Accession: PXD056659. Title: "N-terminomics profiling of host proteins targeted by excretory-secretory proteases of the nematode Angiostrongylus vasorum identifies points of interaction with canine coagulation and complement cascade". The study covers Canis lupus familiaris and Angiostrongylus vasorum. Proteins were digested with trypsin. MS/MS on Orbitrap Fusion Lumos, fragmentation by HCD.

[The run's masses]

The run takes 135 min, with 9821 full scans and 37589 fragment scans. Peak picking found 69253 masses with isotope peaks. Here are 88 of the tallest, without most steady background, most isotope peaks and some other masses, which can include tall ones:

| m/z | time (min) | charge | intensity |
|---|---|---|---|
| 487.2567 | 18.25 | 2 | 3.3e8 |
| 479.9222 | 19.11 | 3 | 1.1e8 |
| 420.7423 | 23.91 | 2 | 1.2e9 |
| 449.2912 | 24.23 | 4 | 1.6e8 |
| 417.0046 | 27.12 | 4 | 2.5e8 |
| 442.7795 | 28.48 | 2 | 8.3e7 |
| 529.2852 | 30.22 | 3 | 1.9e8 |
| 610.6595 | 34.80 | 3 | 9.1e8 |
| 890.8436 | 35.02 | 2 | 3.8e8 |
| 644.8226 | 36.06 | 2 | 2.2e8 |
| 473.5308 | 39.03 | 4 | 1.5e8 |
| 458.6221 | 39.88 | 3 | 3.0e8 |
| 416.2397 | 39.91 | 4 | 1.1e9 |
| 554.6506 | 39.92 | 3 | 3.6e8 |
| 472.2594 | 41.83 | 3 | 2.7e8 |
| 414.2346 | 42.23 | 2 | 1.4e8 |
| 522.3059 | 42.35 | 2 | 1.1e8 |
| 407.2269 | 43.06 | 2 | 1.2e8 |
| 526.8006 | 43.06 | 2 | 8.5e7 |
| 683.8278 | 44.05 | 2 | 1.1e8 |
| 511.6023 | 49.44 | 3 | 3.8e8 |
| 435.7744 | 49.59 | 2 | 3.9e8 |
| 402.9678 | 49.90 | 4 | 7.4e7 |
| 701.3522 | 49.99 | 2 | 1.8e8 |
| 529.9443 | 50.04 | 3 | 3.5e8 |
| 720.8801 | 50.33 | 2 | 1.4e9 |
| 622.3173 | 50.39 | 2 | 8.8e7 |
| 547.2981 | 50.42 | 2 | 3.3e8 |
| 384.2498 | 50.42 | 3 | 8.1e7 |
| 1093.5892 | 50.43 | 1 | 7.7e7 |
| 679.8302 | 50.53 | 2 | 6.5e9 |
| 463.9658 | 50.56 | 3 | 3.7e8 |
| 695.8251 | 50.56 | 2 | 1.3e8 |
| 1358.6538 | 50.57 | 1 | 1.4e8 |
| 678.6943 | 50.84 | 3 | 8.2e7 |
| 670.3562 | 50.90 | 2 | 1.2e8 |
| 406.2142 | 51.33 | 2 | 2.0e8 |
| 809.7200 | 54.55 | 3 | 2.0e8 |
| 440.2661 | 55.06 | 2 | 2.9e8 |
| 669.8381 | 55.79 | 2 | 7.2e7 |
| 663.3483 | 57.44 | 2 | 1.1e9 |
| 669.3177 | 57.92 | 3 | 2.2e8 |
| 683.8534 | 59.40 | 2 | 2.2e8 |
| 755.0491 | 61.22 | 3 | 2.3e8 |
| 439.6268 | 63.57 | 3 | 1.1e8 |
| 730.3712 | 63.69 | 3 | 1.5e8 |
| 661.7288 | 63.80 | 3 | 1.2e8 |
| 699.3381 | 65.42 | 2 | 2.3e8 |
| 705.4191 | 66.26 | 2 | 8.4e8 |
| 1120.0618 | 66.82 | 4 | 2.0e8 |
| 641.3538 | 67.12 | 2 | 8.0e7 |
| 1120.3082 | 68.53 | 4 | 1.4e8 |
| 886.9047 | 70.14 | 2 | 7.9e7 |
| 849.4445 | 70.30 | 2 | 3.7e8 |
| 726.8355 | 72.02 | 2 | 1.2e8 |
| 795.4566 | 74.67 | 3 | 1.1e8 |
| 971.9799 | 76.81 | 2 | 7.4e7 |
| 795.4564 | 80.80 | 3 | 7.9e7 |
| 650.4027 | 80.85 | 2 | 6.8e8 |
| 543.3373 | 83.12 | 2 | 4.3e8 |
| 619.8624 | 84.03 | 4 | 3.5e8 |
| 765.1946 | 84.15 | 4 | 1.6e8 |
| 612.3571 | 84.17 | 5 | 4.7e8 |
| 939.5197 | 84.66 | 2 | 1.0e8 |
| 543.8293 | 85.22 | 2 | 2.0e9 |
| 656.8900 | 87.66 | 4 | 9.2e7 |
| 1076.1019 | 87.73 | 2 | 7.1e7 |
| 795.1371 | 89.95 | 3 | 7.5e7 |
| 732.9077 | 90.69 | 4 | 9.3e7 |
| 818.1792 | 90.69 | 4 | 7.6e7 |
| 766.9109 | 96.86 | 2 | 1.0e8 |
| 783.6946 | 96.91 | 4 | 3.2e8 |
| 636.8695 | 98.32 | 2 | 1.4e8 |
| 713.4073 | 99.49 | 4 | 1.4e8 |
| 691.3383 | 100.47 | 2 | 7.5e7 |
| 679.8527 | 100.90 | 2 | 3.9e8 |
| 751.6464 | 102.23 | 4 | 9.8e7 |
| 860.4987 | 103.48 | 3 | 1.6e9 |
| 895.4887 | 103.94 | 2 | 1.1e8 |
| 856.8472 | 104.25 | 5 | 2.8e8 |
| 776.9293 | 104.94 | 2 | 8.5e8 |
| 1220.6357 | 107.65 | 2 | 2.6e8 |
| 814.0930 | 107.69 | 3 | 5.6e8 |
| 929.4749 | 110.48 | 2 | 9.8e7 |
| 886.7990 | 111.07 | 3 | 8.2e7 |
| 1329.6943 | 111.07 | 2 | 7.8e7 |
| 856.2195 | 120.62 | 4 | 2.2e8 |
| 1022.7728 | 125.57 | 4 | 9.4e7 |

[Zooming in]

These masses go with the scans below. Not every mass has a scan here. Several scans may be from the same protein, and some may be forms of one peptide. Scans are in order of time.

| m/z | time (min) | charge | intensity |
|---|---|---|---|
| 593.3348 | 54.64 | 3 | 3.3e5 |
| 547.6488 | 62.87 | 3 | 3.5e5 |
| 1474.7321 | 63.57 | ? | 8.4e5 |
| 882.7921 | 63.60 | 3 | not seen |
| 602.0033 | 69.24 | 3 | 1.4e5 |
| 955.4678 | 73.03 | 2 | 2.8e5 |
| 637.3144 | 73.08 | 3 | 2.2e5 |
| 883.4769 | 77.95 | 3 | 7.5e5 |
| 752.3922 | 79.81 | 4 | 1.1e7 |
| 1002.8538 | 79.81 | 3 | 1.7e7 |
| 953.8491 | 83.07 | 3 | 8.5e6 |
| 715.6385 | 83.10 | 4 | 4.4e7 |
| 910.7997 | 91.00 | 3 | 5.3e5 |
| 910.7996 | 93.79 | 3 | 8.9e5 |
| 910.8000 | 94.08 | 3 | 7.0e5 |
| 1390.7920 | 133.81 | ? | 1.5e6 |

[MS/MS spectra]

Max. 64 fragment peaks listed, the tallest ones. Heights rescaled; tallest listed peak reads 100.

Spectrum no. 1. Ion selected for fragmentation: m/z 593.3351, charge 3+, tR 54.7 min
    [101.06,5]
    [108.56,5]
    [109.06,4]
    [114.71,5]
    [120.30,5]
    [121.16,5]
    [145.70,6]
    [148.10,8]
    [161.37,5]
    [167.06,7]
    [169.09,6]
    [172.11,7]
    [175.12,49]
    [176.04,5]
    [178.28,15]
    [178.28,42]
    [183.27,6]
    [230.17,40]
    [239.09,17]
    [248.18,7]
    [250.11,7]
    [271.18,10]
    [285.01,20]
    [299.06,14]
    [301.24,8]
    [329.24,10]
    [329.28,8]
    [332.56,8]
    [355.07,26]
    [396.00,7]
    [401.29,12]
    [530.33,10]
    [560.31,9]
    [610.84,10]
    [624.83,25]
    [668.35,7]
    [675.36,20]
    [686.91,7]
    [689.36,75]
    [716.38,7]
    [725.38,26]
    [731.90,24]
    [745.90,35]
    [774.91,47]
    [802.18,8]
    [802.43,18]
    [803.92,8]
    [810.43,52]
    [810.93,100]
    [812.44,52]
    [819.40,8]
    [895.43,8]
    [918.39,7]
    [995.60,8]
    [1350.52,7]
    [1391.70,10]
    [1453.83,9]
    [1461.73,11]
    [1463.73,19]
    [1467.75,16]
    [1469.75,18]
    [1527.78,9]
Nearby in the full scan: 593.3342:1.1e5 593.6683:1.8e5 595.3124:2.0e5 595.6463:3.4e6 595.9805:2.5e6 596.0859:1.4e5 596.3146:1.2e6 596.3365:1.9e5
Best candidate: [TMT6plex]-VSGK[TMT6plex]EC[Carbamidomethyl]EEIIR
Conf.: secure, 99%
Alternatives: none found
Protein: Fibrinogen beta chain (FGB, A0A8C0SGZ1, Canis lupus)
What each peak is:
  175.12 y1
  230.17 whole tag
  271.18 y2-NH3
  301.24 a1
  329.24 b1
  401.29 y3
  530.33 y4
  560.31 b6++
  624.83 b7++
  689.36 b8++
  716.38 y10-H2O++
  725.38 y10++
  745.90 b9++
  819.40 y6

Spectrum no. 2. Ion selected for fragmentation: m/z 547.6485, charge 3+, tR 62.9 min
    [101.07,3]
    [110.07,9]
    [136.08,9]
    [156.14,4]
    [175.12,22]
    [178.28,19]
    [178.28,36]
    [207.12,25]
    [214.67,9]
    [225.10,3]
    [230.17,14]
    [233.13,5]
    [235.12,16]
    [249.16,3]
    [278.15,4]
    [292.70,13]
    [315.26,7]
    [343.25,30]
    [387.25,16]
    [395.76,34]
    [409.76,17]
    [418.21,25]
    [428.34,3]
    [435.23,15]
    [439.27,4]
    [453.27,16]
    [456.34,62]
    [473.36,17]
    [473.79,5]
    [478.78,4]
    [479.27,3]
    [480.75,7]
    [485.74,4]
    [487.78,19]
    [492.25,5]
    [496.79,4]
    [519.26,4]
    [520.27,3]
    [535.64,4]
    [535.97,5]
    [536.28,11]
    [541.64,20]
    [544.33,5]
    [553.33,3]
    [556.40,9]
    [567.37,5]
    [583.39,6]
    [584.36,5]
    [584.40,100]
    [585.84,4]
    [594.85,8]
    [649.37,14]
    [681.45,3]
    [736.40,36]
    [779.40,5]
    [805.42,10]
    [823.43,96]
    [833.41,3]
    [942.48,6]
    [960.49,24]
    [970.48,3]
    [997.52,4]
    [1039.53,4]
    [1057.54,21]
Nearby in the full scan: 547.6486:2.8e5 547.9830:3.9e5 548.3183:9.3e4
Best candidate: [TMT6plex]-LIQPHSSITPYR
Conf.: secure, 99%
Alternatives: none found
Protein: Fibrinogen beta chain (FGB, A0A8C0SGZ1, Canis lupus)
What each peak is:
  101.07 immonium Q
  110.07 immonium H
  136.08 immonium Y
  175.12 y1
  207.12 internal PH-CO
  225.10 internal HS
  230.17 whole tag
  235.12 internal PH
  315.26 a1
  343.25 b1
  409.76 b5++
  418.21 y3-NH3
  428.34 a2
  435.23 y3
  453.27 b6++
  456.34 b2
  480.75 y8++
  487.78 b7-H2O++
  496.79 b7++
  519.26 y4-NH3
  520.27 y9-H2O++
  536.28 y4
  541.64 parent-H2O+++
  544.33 b8-H2O++
  553.33 b8++
  556.40 a3
  567.37 b3-NH3
  584.40 b3
  594.85 b9-H2O++
  649.37 y5
  681.45 b4
  736.40 y6
  805.42 y7-H2O
  823.43 y7
  942.48 y8-H2O
  960.49 y8
  1039.53 y9-H2O
  1057.54 y9

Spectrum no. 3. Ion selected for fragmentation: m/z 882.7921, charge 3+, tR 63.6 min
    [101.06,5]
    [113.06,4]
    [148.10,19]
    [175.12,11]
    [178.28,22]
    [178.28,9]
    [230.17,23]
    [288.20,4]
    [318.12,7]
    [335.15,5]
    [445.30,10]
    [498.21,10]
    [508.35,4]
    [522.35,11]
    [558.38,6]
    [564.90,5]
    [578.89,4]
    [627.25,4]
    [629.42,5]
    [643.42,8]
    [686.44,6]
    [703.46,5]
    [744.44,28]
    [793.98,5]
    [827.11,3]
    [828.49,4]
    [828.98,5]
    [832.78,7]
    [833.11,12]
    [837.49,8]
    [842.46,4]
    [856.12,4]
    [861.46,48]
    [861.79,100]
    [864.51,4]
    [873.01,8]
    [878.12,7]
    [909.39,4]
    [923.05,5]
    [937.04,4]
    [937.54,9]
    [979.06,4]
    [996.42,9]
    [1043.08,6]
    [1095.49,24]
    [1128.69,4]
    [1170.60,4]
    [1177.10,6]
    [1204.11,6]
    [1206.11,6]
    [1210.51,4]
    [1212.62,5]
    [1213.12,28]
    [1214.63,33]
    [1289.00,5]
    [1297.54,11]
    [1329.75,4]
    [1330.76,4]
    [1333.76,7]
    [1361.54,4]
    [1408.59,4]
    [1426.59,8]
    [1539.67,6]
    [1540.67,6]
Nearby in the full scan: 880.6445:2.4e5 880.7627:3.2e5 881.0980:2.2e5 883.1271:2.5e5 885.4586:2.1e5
Best candidate: SK[TMT6plex]IQK[TMT6plex]LESDVSAQM[Oxidation]EYC[Carbamidomethyl]R
Conf.: secure, 99%
Alternatives: none found
Protein: Fibrinogen beta chain (FGB, A0A8C0SGZ1, Canis lupus)
What each peak is:
  175.12 y1
  230.17 whole tag
  318.12 y2-NH3
  335.15 y2
  445.30 b2
  498.21 y3
  522.35 b5++
  558.38 b3
  578.89 b6++
  627.25 y4
  643.42 b7++
  686.44 b4
  744.44 b9++
  793.98 b10++
  828.49 b11-H2O++
  828.98 b11-NH3++
  837.49 b11++
  861.46 parent-CH4SO+++
  861.79 parent-CH4SO+++ isotope
  864.51 b12-NH3++
  873.01 b12++
  909.39 y7-CH4SO
  937.04 b13++
  937.54 b13++ isotope
  996.42 y8-CH4SO
  1095.49 y9-CH4SO
  1210.51 y10-CH4SO
  1297.54 y11-CH4SO
  1361.54 y11
  1426.59 y12-CH4SO
  1539.67 y13-CH4SO
  1540.67 y13-CH4SO isotope

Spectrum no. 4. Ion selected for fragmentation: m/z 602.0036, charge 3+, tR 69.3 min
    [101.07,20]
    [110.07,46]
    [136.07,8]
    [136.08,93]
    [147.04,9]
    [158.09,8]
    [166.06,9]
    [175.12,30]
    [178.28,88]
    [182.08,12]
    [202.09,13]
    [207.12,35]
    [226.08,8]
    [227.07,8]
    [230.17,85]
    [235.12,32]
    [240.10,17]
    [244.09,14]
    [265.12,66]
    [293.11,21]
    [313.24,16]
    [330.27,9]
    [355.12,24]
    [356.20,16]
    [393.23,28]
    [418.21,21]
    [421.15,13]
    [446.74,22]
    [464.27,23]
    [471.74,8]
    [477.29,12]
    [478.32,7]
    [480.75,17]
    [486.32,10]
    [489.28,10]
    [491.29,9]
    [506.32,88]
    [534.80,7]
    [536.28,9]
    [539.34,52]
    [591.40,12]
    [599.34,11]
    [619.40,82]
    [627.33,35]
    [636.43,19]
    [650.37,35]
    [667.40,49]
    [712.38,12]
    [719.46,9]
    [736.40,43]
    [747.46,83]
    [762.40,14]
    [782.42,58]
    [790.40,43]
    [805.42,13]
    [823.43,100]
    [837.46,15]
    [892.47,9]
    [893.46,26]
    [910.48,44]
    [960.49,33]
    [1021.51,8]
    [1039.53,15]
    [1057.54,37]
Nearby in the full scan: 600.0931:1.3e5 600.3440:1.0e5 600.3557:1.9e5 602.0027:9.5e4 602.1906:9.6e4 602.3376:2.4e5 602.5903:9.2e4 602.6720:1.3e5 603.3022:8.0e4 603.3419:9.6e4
Compared with scan 2, this peptide measures about 163.07 Da heavier. The peaks in common include that scan's y1, y4, y6, y7, y8, y8++ and y9. Moved by the same mass, divided by the ion's charge: scan 2's b1 to 506.32 (b2 here), b2 to 619.40 (b3 here), b3 to 747.46 (b4 here), b5++ to 491.29 (b6++ here), b6++ to 534.80 (b7++ here).
Best candidate: [TMT6plex]-YLIQPHSSITPYR
Conf.: secure, 99%
Alternatives: none found
Protein: Fibrinogen beta chain (FGB, A0A8C0SGZ1, Canis lupus)
What each peak is:
  101.07 immonium Q
  110.07 immonium H
  136.08 immonium Y
  158.09 y1-NH3
  175.12 y1
  207.12 internal PH-CO
  230.17 whole tag
  235.12 internal PH
  393.23 b1
  418.21 y3-NH3
  471.74 y8-H2O++
  478.32 a2
  480.75 y8++
  491.29 b6++
  506.32 b2
  534.80 b7++
  536.28 y4
  591.40 a3
  619.40 b3
  719.46 a4
  736.40 y6
  747.46 b4
  805.42 y7-H2O
  823.43 y7
  960.49 y8
  1039.53 y9-H2O
  1057.54 y9

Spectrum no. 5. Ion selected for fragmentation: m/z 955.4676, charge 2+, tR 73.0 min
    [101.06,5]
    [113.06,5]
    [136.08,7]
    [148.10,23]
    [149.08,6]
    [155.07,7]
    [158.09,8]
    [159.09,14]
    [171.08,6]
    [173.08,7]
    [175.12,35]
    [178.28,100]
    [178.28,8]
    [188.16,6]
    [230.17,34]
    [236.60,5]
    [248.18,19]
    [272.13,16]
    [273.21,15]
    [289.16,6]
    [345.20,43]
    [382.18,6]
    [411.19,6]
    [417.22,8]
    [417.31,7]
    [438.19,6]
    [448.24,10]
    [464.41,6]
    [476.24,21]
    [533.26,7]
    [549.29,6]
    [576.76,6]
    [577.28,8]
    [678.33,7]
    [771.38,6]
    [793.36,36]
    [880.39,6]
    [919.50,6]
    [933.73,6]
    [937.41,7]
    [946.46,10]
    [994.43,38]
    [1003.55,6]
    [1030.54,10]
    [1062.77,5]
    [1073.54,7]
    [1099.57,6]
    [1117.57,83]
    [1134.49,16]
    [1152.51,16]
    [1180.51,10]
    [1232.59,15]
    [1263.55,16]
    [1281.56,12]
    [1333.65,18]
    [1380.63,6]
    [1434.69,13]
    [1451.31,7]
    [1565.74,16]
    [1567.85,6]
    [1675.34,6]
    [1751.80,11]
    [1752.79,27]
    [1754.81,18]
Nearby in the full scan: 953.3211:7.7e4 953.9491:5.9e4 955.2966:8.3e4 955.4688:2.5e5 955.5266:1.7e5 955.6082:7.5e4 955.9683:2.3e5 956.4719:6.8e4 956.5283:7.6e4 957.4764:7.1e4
Best candidate: [TMT6plex]-DMTTDSGGWTVIQNR
Conf.: secure, 99%
Alternatives: none found
Protein: Fibrinogen beta chain (FGB, A0A8C0SGZ1, Canis lupus)
What each peak is:
  158.09 y1-NH3
  159.09 immonium W
  175.12 y1
  230.17 whole tag
  272.13 y2-NH3
  289.16 y2
  345.20 b1
  417.22 y3
  448.24 a2
  476.24 b2
  549.29 a3
  577.28 b3
  678.33 b4
  793.36 b5
  880.39 b6
  937.41 b7
  946.46 parent-H2O++
  994.43 b8
  1030.54 y9
  1099.57 y10-H2O
  1117.57 y10
  1152.51 a9
  1180.51 b9
  1232.59 y11
  1263.55 b10-H2O
  1281.56 b10
  1333.65 y12
  1380.63 b11
  1434.69 y13
  1565.74 y14

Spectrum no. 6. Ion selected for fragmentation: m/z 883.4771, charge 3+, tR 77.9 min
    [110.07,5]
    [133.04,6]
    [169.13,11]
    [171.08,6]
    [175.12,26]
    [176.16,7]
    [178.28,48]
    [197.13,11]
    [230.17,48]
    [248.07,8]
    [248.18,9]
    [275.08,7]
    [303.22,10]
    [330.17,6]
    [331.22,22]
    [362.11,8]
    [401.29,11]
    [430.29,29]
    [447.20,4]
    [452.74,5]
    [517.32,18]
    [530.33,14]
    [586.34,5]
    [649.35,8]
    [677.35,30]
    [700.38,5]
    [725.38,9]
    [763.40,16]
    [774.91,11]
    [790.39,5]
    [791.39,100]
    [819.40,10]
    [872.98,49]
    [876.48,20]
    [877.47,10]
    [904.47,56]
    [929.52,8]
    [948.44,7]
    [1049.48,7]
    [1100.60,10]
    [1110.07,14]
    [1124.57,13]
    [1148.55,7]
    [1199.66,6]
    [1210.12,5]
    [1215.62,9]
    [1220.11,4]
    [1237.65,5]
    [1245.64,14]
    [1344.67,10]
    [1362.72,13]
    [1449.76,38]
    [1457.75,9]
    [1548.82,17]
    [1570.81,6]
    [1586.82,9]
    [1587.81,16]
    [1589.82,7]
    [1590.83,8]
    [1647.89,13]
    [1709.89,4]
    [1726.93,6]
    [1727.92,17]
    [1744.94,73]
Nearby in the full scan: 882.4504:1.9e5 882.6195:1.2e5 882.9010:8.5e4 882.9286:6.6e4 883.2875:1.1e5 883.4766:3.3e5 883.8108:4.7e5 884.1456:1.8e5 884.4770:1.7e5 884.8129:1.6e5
Relative to scan 1, the neutral mass is about 870.43 Da heavier. Recurring here: that scan's y1, y3, y4, y6 and y10++. Moved by the same mass, divided by the ion's charge: that scan's b1 to 1199.66 (b9 here), b8++ to 1124.57 (b16++ here).
Best candidate: [TMT6plex]-TVSC[Carbamidomethyl]NIPVVSGK[TMT6plex]EC[Carbamidomethyl]EEIIR
Conf.: secure, 99%
Alternatives: none found
Protein: Fibrinogen beta chain (FGB, A0A8C0SGZ1, Canis lupus)
What each peak is:
  133.04 immonium C(cam)
  169.13 internal PV-CO
  175.12 y1
  197.13 internal PV
  230.17 whole tag
  248.07 internal SC[Carbamidomethyl]
  275.08 internal C[Carbamidomethyl]N
  303.22 a1
  331.22 b1
  362.11 internal SC[Carbamidomethyl]N
  401.29 y3
  430.29 b2
  517.32 b3
  530.33 y4
  649.35 a4
  677.35 b4
  725.38 y10++
  763.40 a5
  774.91 y11++
  791.39 b5
  819.40 y6
  872.98 y13++
  876.48 a6
  877.47 parent-H2O+++
  904.47 b6
  929.52 y14++
  948.44 y7
  1100.60 b8
  1110.07 y17++
  1124.57 b16++
  1199.66 b9
  1237.65 b18++
  1362.72 y9
  1449.76 y10
  1548.82 y11
  1647.89 y12
  1726.93 y13-H2O
  1727.92 y13-NH3
  1744.94 y13

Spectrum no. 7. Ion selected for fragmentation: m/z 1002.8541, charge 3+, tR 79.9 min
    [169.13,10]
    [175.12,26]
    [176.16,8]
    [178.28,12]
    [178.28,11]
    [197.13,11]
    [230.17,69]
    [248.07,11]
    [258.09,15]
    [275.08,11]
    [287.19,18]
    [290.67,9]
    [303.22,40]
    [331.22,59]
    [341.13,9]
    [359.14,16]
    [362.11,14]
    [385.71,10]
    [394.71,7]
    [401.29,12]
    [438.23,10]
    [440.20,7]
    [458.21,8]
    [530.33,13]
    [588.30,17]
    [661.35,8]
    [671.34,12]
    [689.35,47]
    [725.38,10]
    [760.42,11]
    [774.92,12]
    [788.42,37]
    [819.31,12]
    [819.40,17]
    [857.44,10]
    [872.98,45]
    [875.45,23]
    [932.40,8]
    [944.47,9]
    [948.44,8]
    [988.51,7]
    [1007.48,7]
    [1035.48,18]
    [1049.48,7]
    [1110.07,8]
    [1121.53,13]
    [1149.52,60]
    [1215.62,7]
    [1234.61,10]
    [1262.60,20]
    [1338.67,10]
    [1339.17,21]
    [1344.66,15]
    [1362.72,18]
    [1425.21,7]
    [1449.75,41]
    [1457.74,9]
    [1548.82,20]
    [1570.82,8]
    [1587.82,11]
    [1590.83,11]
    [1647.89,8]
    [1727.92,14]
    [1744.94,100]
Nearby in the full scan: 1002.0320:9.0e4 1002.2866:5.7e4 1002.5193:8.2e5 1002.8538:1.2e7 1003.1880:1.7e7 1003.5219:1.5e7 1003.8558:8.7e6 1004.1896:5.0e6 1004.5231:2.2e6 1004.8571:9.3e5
Against scan 6, the neutral mass is about 358.13 Da heavier. The peaks in common include that scan's y10, y10++, y11, y11++, y12, y13, y13++ and y17++. Shifted by that mass: that scan's b2 to 788.42 (b5 here), b3 to 875.45 (b6 here), b4 to 1035.48 (b7 here), b5 to 1149.52 (b8 here), b6 to 1262.60 (b9 here).
Best candidate: [TMT6plex]-TPC[Carbamidomethyl]TVSC[Carbamidomethyl]NIPVVSGK[TMT6plex]EC[Carbamidomethyl]EEIIR
Conf.: secure, 99%
Alternatives: none found
Protein: Fibrinogen beta chain (FGB, A0A8C0SGZ1, Canis lupus)
What each peak is:
  169.13 internal PV-CO
  175.12 y1
  197.13 internal PV
  230.17 whole tag
  248.07 internal SC[Carbamidomethyl]
  258.09 internal PC[Carbamidomethyl]
  275.08 internal C[Carbamidomethyl]N
  303.22 a1
  331.22 b1
  341.13 internal PC[Carbamidomethyl]T-H2O
  359.14 internal PC[Carbamidomethyl]T
  362.11 internal SC[Carbamidomethyl]N
  401.29 y3
  458.21 internal PC[Carbamidomethyl]TV
  530.33 y4
  588.30 b3
  661.35 a4
  671.34 b4-H2O
  689.35 b4
  725.38 y10++
  760.42 a5
  774.92 y11++
  788.42 b5
  819.40 y6
  857.44 b6-H2O
  872.98 y13++
  875.45 b6
  948.44 y7
  1007.48 a7
  1035.48 b7
  1110.07 y17++
  1121.53 a8
  1149.52 b8
  1234.61 a9
  1262.60 b9
  1338.67 y21++
  1339.17 y21++ isotope
  1362.72 y9
  1449.75 y10
  1548.82 y11
  1647.89 y12
  1727.92 y13-NH3
  1744.94 y13

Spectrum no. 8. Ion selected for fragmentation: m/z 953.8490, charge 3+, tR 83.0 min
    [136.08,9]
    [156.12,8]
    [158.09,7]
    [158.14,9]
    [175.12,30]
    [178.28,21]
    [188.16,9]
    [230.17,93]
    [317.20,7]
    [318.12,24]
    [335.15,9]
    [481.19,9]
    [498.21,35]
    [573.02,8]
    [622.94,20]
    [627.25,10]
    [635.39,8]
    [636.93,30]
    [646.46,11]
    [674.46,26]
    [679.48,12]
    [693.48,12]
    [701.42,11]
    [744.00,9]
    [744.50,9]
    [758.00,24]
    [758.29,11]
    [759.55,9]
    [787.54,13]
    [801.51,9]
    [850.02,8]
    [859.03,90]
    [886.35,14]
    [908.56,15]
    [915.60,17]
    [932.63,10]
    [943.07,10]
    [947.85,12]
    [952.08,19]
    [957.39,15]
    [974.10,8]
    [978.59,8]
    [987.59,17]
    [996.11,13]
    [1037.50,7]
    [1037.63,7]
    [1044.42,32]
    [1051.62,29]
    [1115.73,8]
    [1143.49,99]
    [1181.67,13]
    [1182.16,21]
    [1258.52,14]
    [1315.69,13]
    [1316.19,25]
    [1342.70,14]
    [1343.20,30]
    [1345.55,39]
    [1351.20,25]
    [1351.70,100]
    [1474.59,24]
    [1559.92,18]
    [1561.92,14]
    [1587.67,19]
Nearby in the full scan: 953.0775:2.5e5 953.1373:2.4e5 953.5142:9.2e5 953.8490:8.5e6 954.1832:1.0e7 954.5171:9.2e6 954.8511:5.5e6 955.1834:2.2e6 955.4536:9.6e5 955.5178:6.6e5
Against scan 3, this peptide measures about 213.17 Da heavier. The peaks in common include scan 3's y1, y2, y3 and y4.
Best candidate: [TMT6plex]-SK[TMT6plex]IQK[TMT6plex]LESDVSAQMEYC[Carbamidomethyl]R
Conf.: secure, 99%
Alternatives: none found
Protein: Fibrinogen beta chain (FGB, A0A8C0SGZ1, Canis lupus)
What each peak is:
  136.08 immonium Y
  158.09 y1-NH3
  175.12 y1
  230.17 whole tag
  317.20 b1
  318.12 y2-NH3
  335.15 y2
  481.19 y3-NH3
  498.21 y3
  627.25 y4
  636.93 b5++
  646.46 a2
  674.46 b2
  693.48 b6++
  758.00 b7++
  758.29 y5
  759.55 a3
  787.54 b3
  801.51 b8++
  850.02 b9-H2O++
  859.03 b9++
  886.35 y6
  908.56 b10++
  915.60 b4
  943.07 b11-H2O++
  947.85 parent-H2O+++
  952.08 b11++
  957.39 y7
  978.59 b12-H2O++
  987.59 b12++
  1044.42 y8
  1051.62 b13++
  1143.49 y9
  1181.67 b15++
  1182.16 b15++ isotope
  1258.52 y10
  1345.55 y11
  1474.59 y12
  1587.67 y13

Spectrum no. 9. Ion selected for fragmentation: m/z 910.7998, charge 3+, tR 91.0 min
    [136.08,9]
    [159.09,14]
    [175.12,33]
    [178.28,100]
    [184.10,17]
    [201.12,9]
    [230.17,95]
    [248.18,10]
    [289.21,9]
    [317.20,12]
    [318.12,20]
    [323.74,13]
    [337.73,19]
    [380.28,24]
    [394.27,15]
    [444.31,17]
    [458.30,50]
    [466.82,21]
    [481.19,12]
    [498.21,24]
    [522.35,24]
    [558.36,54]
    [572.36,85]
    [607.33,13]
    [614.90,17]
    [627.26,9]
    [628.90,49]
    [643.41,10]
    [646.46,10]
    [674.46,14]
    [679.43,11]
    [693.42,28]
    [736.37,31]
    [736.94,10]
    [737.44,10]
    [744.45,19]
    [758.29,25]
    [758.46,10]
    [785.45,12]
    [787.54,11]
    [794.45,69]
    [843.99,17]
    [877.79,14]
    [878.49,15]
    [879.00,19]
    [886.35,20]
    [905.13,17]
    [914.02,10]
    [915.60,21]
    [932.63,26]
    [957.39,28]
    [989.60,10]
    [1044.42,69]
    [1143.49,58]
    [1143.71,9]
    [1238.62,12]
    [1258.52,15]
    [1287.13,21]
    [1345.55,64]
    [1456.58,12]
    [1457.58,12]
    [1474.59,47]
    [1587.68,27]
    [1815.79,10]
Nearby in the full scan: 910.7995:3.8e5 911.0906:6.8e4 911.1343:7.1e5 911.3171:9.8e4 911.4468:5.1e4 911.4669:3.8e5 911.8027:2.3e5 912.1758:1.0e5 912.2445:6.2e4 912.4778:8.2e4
Against scan 8, this peptide measures about 129.15 Da lighter. Recurring here: that scan's y6, y7, y8, y9, y10, y11, y12 and y13. Moved by the same mass, divided by the ion's charge: that scan's b5++ to 572.36, b6++ to 628.90, b7++ to 693.42, b8++ to 736.94, b9++ to 794.45.
Best candidate: [TMT6plex]-SK[TMT6plex]IQK[Succinyl]LESDVSAQMEYC[Carbamidomethyl]R
Conf.: probable, 90%
Alternatives: none found
Protein: Fibrinogen beta chain (FGB, A0A8C0SGZ1, Canis lupus)
What each peak is:
  136.08 immonium Y
  175.12 y1
  230.17 whole tag
  289.21 a1
  317.20 b1
  318.12 y2-NH3
  337.73 b2++
  394.27 b3++
  458.30 b4++
  481.19 y3-NH3
  498.21 y3
  572.36 b5++
  627.26 y4
  628.90 b6++
  646.46 a2
  674.46 b2
  693.42 b7++
  736.94 b8++
  737.44 b8++ isotope
  758.29 y5
  785.45 b9-H2O++
  787.54 b3
  794.45 b9++
  843.99 b10++
  878.49 b11-H2O++
  879.00 b11-H2O++ isotope
  886.35 y6
  905.13 parent-NH3+++
  914.02 b12-H2O++
  915.60 b4
  957.39 y7
  1044.42 y8
  1143.49 y9
  1143.71 b5
  1258.52 y10
  1345.55 y11
  1456.58 y12-H2O
  1457.58 y12-H2O isotope
  1474.59 y12
  1587.68 y13
  1815.79 y14

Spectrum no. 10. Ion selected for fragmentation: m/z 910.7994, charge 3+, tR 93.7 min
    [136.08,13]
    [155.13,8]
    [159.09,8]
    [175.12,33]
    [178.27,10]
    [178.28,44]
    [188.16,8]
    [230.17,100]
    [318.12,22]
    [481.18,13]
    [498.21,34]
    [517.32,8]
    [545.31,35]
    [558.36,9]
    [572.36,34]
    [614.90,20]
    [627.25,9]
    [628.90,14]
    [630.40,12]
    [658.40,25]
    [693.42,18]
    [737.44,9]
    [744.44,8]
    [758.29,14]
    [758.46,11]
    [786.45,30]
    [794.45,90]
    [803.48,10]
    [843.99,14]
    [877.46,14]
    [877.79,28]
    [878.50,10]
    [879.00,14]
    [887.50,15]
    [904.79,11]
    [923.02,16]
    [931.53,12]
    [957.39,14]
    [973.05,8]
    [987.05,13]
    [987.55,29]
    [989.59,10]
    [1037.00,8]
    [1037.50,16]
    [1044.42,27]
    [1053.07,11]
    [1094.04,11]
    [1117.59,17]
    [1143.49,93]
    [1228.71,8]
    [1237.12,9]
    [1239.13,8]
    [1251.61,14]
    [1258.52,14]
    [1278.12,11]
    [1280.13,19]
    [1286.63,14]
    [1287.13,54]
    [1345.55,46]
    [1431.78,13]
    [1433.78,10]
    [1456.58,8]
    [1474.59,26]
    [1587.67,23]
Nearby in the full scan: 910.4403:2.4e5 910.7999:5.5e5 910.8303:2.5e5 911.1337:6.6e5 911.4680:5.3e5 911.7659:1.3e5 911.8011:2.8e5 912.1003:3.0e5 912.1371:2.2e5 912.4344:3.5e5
Same precursor as scan 9, but 3 min later. A modification may sit on another residue here, which would move the fragments between the two sites. Recurring here: that scan's y5, y7, y8, y9, y10, y11, y12 and y13.
Best candidate: [TMT6plex]-SK[Succinyl]IQK[TMT6plex]LESDVSAQMEYC[Carbamidomethyl]R
Conf.: probable, 90%
Alternatives: none found
Protein: Fibrinogen beta chain (FGB, A0A8C0SGZ1, Canis lupus)
What each peak is:
  136.08 immonium Y
  175.12 y1
  230.17 whole tag
  318.12 y2-NH3
  481.18 y3-NH3
  498.21 y3
  517.32 a2
  545.31 b2
  572.36 b5++
  627.25 y4
  628.90 b6++
  630.40 a3
  658.40 b3
  693.42 b7++
  758.29 y5
  758.46 a4
  786.45 b4
  794.45 b9++
  843.99 b10++
  878.50 b11-H2O++
  879.00 b11-H2O++ isotope
  887.50 b11++
  904.79 parent-H2O+++
  923.02 b12++
  957.39 y7
  987.05 b13++
  987.55 b13++ isotope
  1037.00 y15++
  1037.50 y15++ isotope
  1044.42 y8
  1143.49 y9
  1258.52 y10
  1345.55 y11
  1456.58 y12-H2O
  1474.59 y12
  1587.67 y13

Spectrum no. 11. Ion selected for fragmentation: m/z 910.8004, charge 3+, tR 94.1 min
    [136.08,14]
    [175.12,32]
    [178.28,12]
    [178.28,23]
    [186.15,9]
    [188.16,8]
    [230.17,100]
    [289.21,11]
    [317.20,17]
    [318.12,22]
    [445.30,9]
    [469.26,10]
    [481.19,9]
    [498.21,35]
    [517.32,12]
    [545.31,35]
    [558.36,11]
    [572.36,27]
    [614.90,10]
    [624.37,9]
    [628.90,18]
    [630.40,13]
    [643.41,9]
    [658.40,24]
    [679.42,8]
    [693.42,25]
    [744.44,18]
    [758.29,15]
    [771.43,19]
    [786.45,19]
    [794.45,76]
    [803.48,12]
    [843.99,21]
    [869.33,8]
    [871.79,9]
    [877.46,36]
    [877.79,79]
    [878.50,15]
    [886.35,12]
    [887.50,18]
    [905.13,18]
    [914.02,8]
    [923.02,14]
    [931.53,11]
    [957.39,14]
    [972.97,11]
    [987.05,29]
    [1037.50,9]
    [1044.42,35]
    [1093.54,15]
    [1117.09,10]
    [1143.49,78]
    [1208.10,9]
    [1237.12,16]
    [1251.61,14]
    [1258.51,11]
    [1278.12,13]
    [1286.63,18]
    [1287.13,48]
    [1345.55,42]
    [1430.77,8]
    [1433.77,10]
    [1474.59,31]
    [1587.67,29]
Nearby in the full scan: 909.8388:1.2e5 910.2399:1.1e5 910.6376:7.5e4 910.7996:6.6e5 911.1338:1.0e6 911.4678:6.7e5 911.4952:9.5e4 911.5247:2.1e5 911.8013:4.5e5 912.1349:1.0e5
Same precursor as scan 9, but 3 min later. A modification may sit on another residue here, which would move the fragments between the two sites. The peaks in common include scan 9's y6, y7, y8, y9, y10, y11, y12 and y13.
Best candidate: [TMT6plex]-SK[Succinyl]IQK[TMT6plex]LESDVSAQMEYC[Carbamidomethyl]R
Conf.: probable, 90%
Alternatives: none found
Protein: Fibrinogen beta chain (FGB, A0A8C0SGZ1, Canis lupus)
What each peak is:
  136.08 immonium Y
  175.12 y1
  230.17 whole tag
  289.21 a1
  317.20 b1
  318.12 y2-NH3
  481.19 y3-NH3
  498.21 y3
  517.32 a2
  545.31 b2
  572.36 b5++
  628.90 b6++
  630.40 a3
  658.40 b3
  693.42 b7++
  758.29 y5
  786.45 b4
  794.45 b9++
  843.99 b10++
  869.33 y6-NH3
  878.50 b11-H2O++
  886.35 y6
  887.50 b11++
  905.13 parent-NH3+++
  914.02 b12-H2O++
  923.02 b12++
  957.39 y7
  972.97 y14++
  987.05 b13++
  1044.42 y8
  1093.54 y16++
  1117.09 b15++
  1143.49 y9
  1258.51 y10
  1345.55 y11
  1474.59 y12
  1587.67 y13

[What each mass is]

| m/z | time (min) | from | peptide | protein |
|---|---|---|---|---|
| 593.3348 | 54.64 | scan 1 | [TMT6plex]-VSGK[TMT6plex]EC[Carbamidomethyl]EEIIR | FGB |
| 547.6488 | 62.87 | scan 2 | [TMT6plex]-LIQPHSSITPYR | FGB |
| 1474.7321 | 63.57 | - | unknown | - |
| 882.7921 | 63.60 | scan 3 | SK[TMT6plex]IQK[TMT6plex]LESDVSAQM[Oxidation]EYC[Carbamidomethyl]R | FGB |
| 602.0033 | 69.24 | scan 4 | [TMT6plex]-YLIQPHSSITPYR | FGB |
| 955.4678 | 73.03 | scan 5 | [TMT6plex]-DMTTDSGGWTVIQNR | FGB |
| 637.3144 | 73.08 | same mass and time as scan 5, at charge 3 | [TMT6plex]-DMTTDSGGWTVIQNR | FGB |
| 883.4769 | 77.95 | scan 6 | [TMT6plex]-TVSC[Carbamidomethyl]NIPVVSGK[TMT6plex]EC[Carbamidomethyl]EEIIR | FGB |
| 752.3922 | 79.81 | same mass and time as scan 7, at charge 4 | [TMT6plex]-TPC[Carbamidomethyl]TVSC[Carbamidomethyl]NIPVVSGK[TMT6plex]EC[Carbamidomethyl]EEIIR | FGB |
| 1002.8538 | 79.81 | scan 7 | [TMT6plex]-TPC[Carbamidomethyl]TVSC[Carbamidomethyl]NIPVVSGK[TMT6plex]EC[Carbamidomethyl]EEIIR | FGB |
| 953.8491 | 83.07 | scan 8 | [TMT6plex]-SK[TMT6plex]IQK[TMT6plex]LESDVSAQMEYC[Carbamidomethyl]R | FGB |
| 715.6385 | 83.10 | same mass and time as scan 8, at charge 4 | [TMT6plex]-SK[TMT6plex]IQK[TMT6plex]LESDVSAQMEYC[Carbamidomethyl]R | FGB |
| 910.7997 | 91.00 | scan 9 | [TMT6plex]-SK[TMT6plex]IQK[Succinyl]LESDVSAQMEYC[Carbamidomethyl]R | FGB |
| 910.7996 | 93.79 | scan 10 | [TMT6plex]-SK[Succinyl]IQK[TMT6plex]LESDVSAQMEYC[Carbamidomethyl]R | FGB |
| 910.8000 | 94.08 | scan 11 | [TMT6plex]-SK[Succinyl]IQK[TMT6plex]LESDVSAQMEYC[Carbamidomethyl]R | FGB |
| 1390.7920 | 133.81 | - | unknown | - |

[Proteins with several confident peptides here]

- Scans 1, 2, 3, 4, 5, 6, 7, 8, 9, 10 and 11: 7 peptides of Fibrinogen beta chain (FGB, A0A8C0SGZ1, Canis lupus). These scans cover residues 211-250, 259-271 and 275-289 of its 495 residues.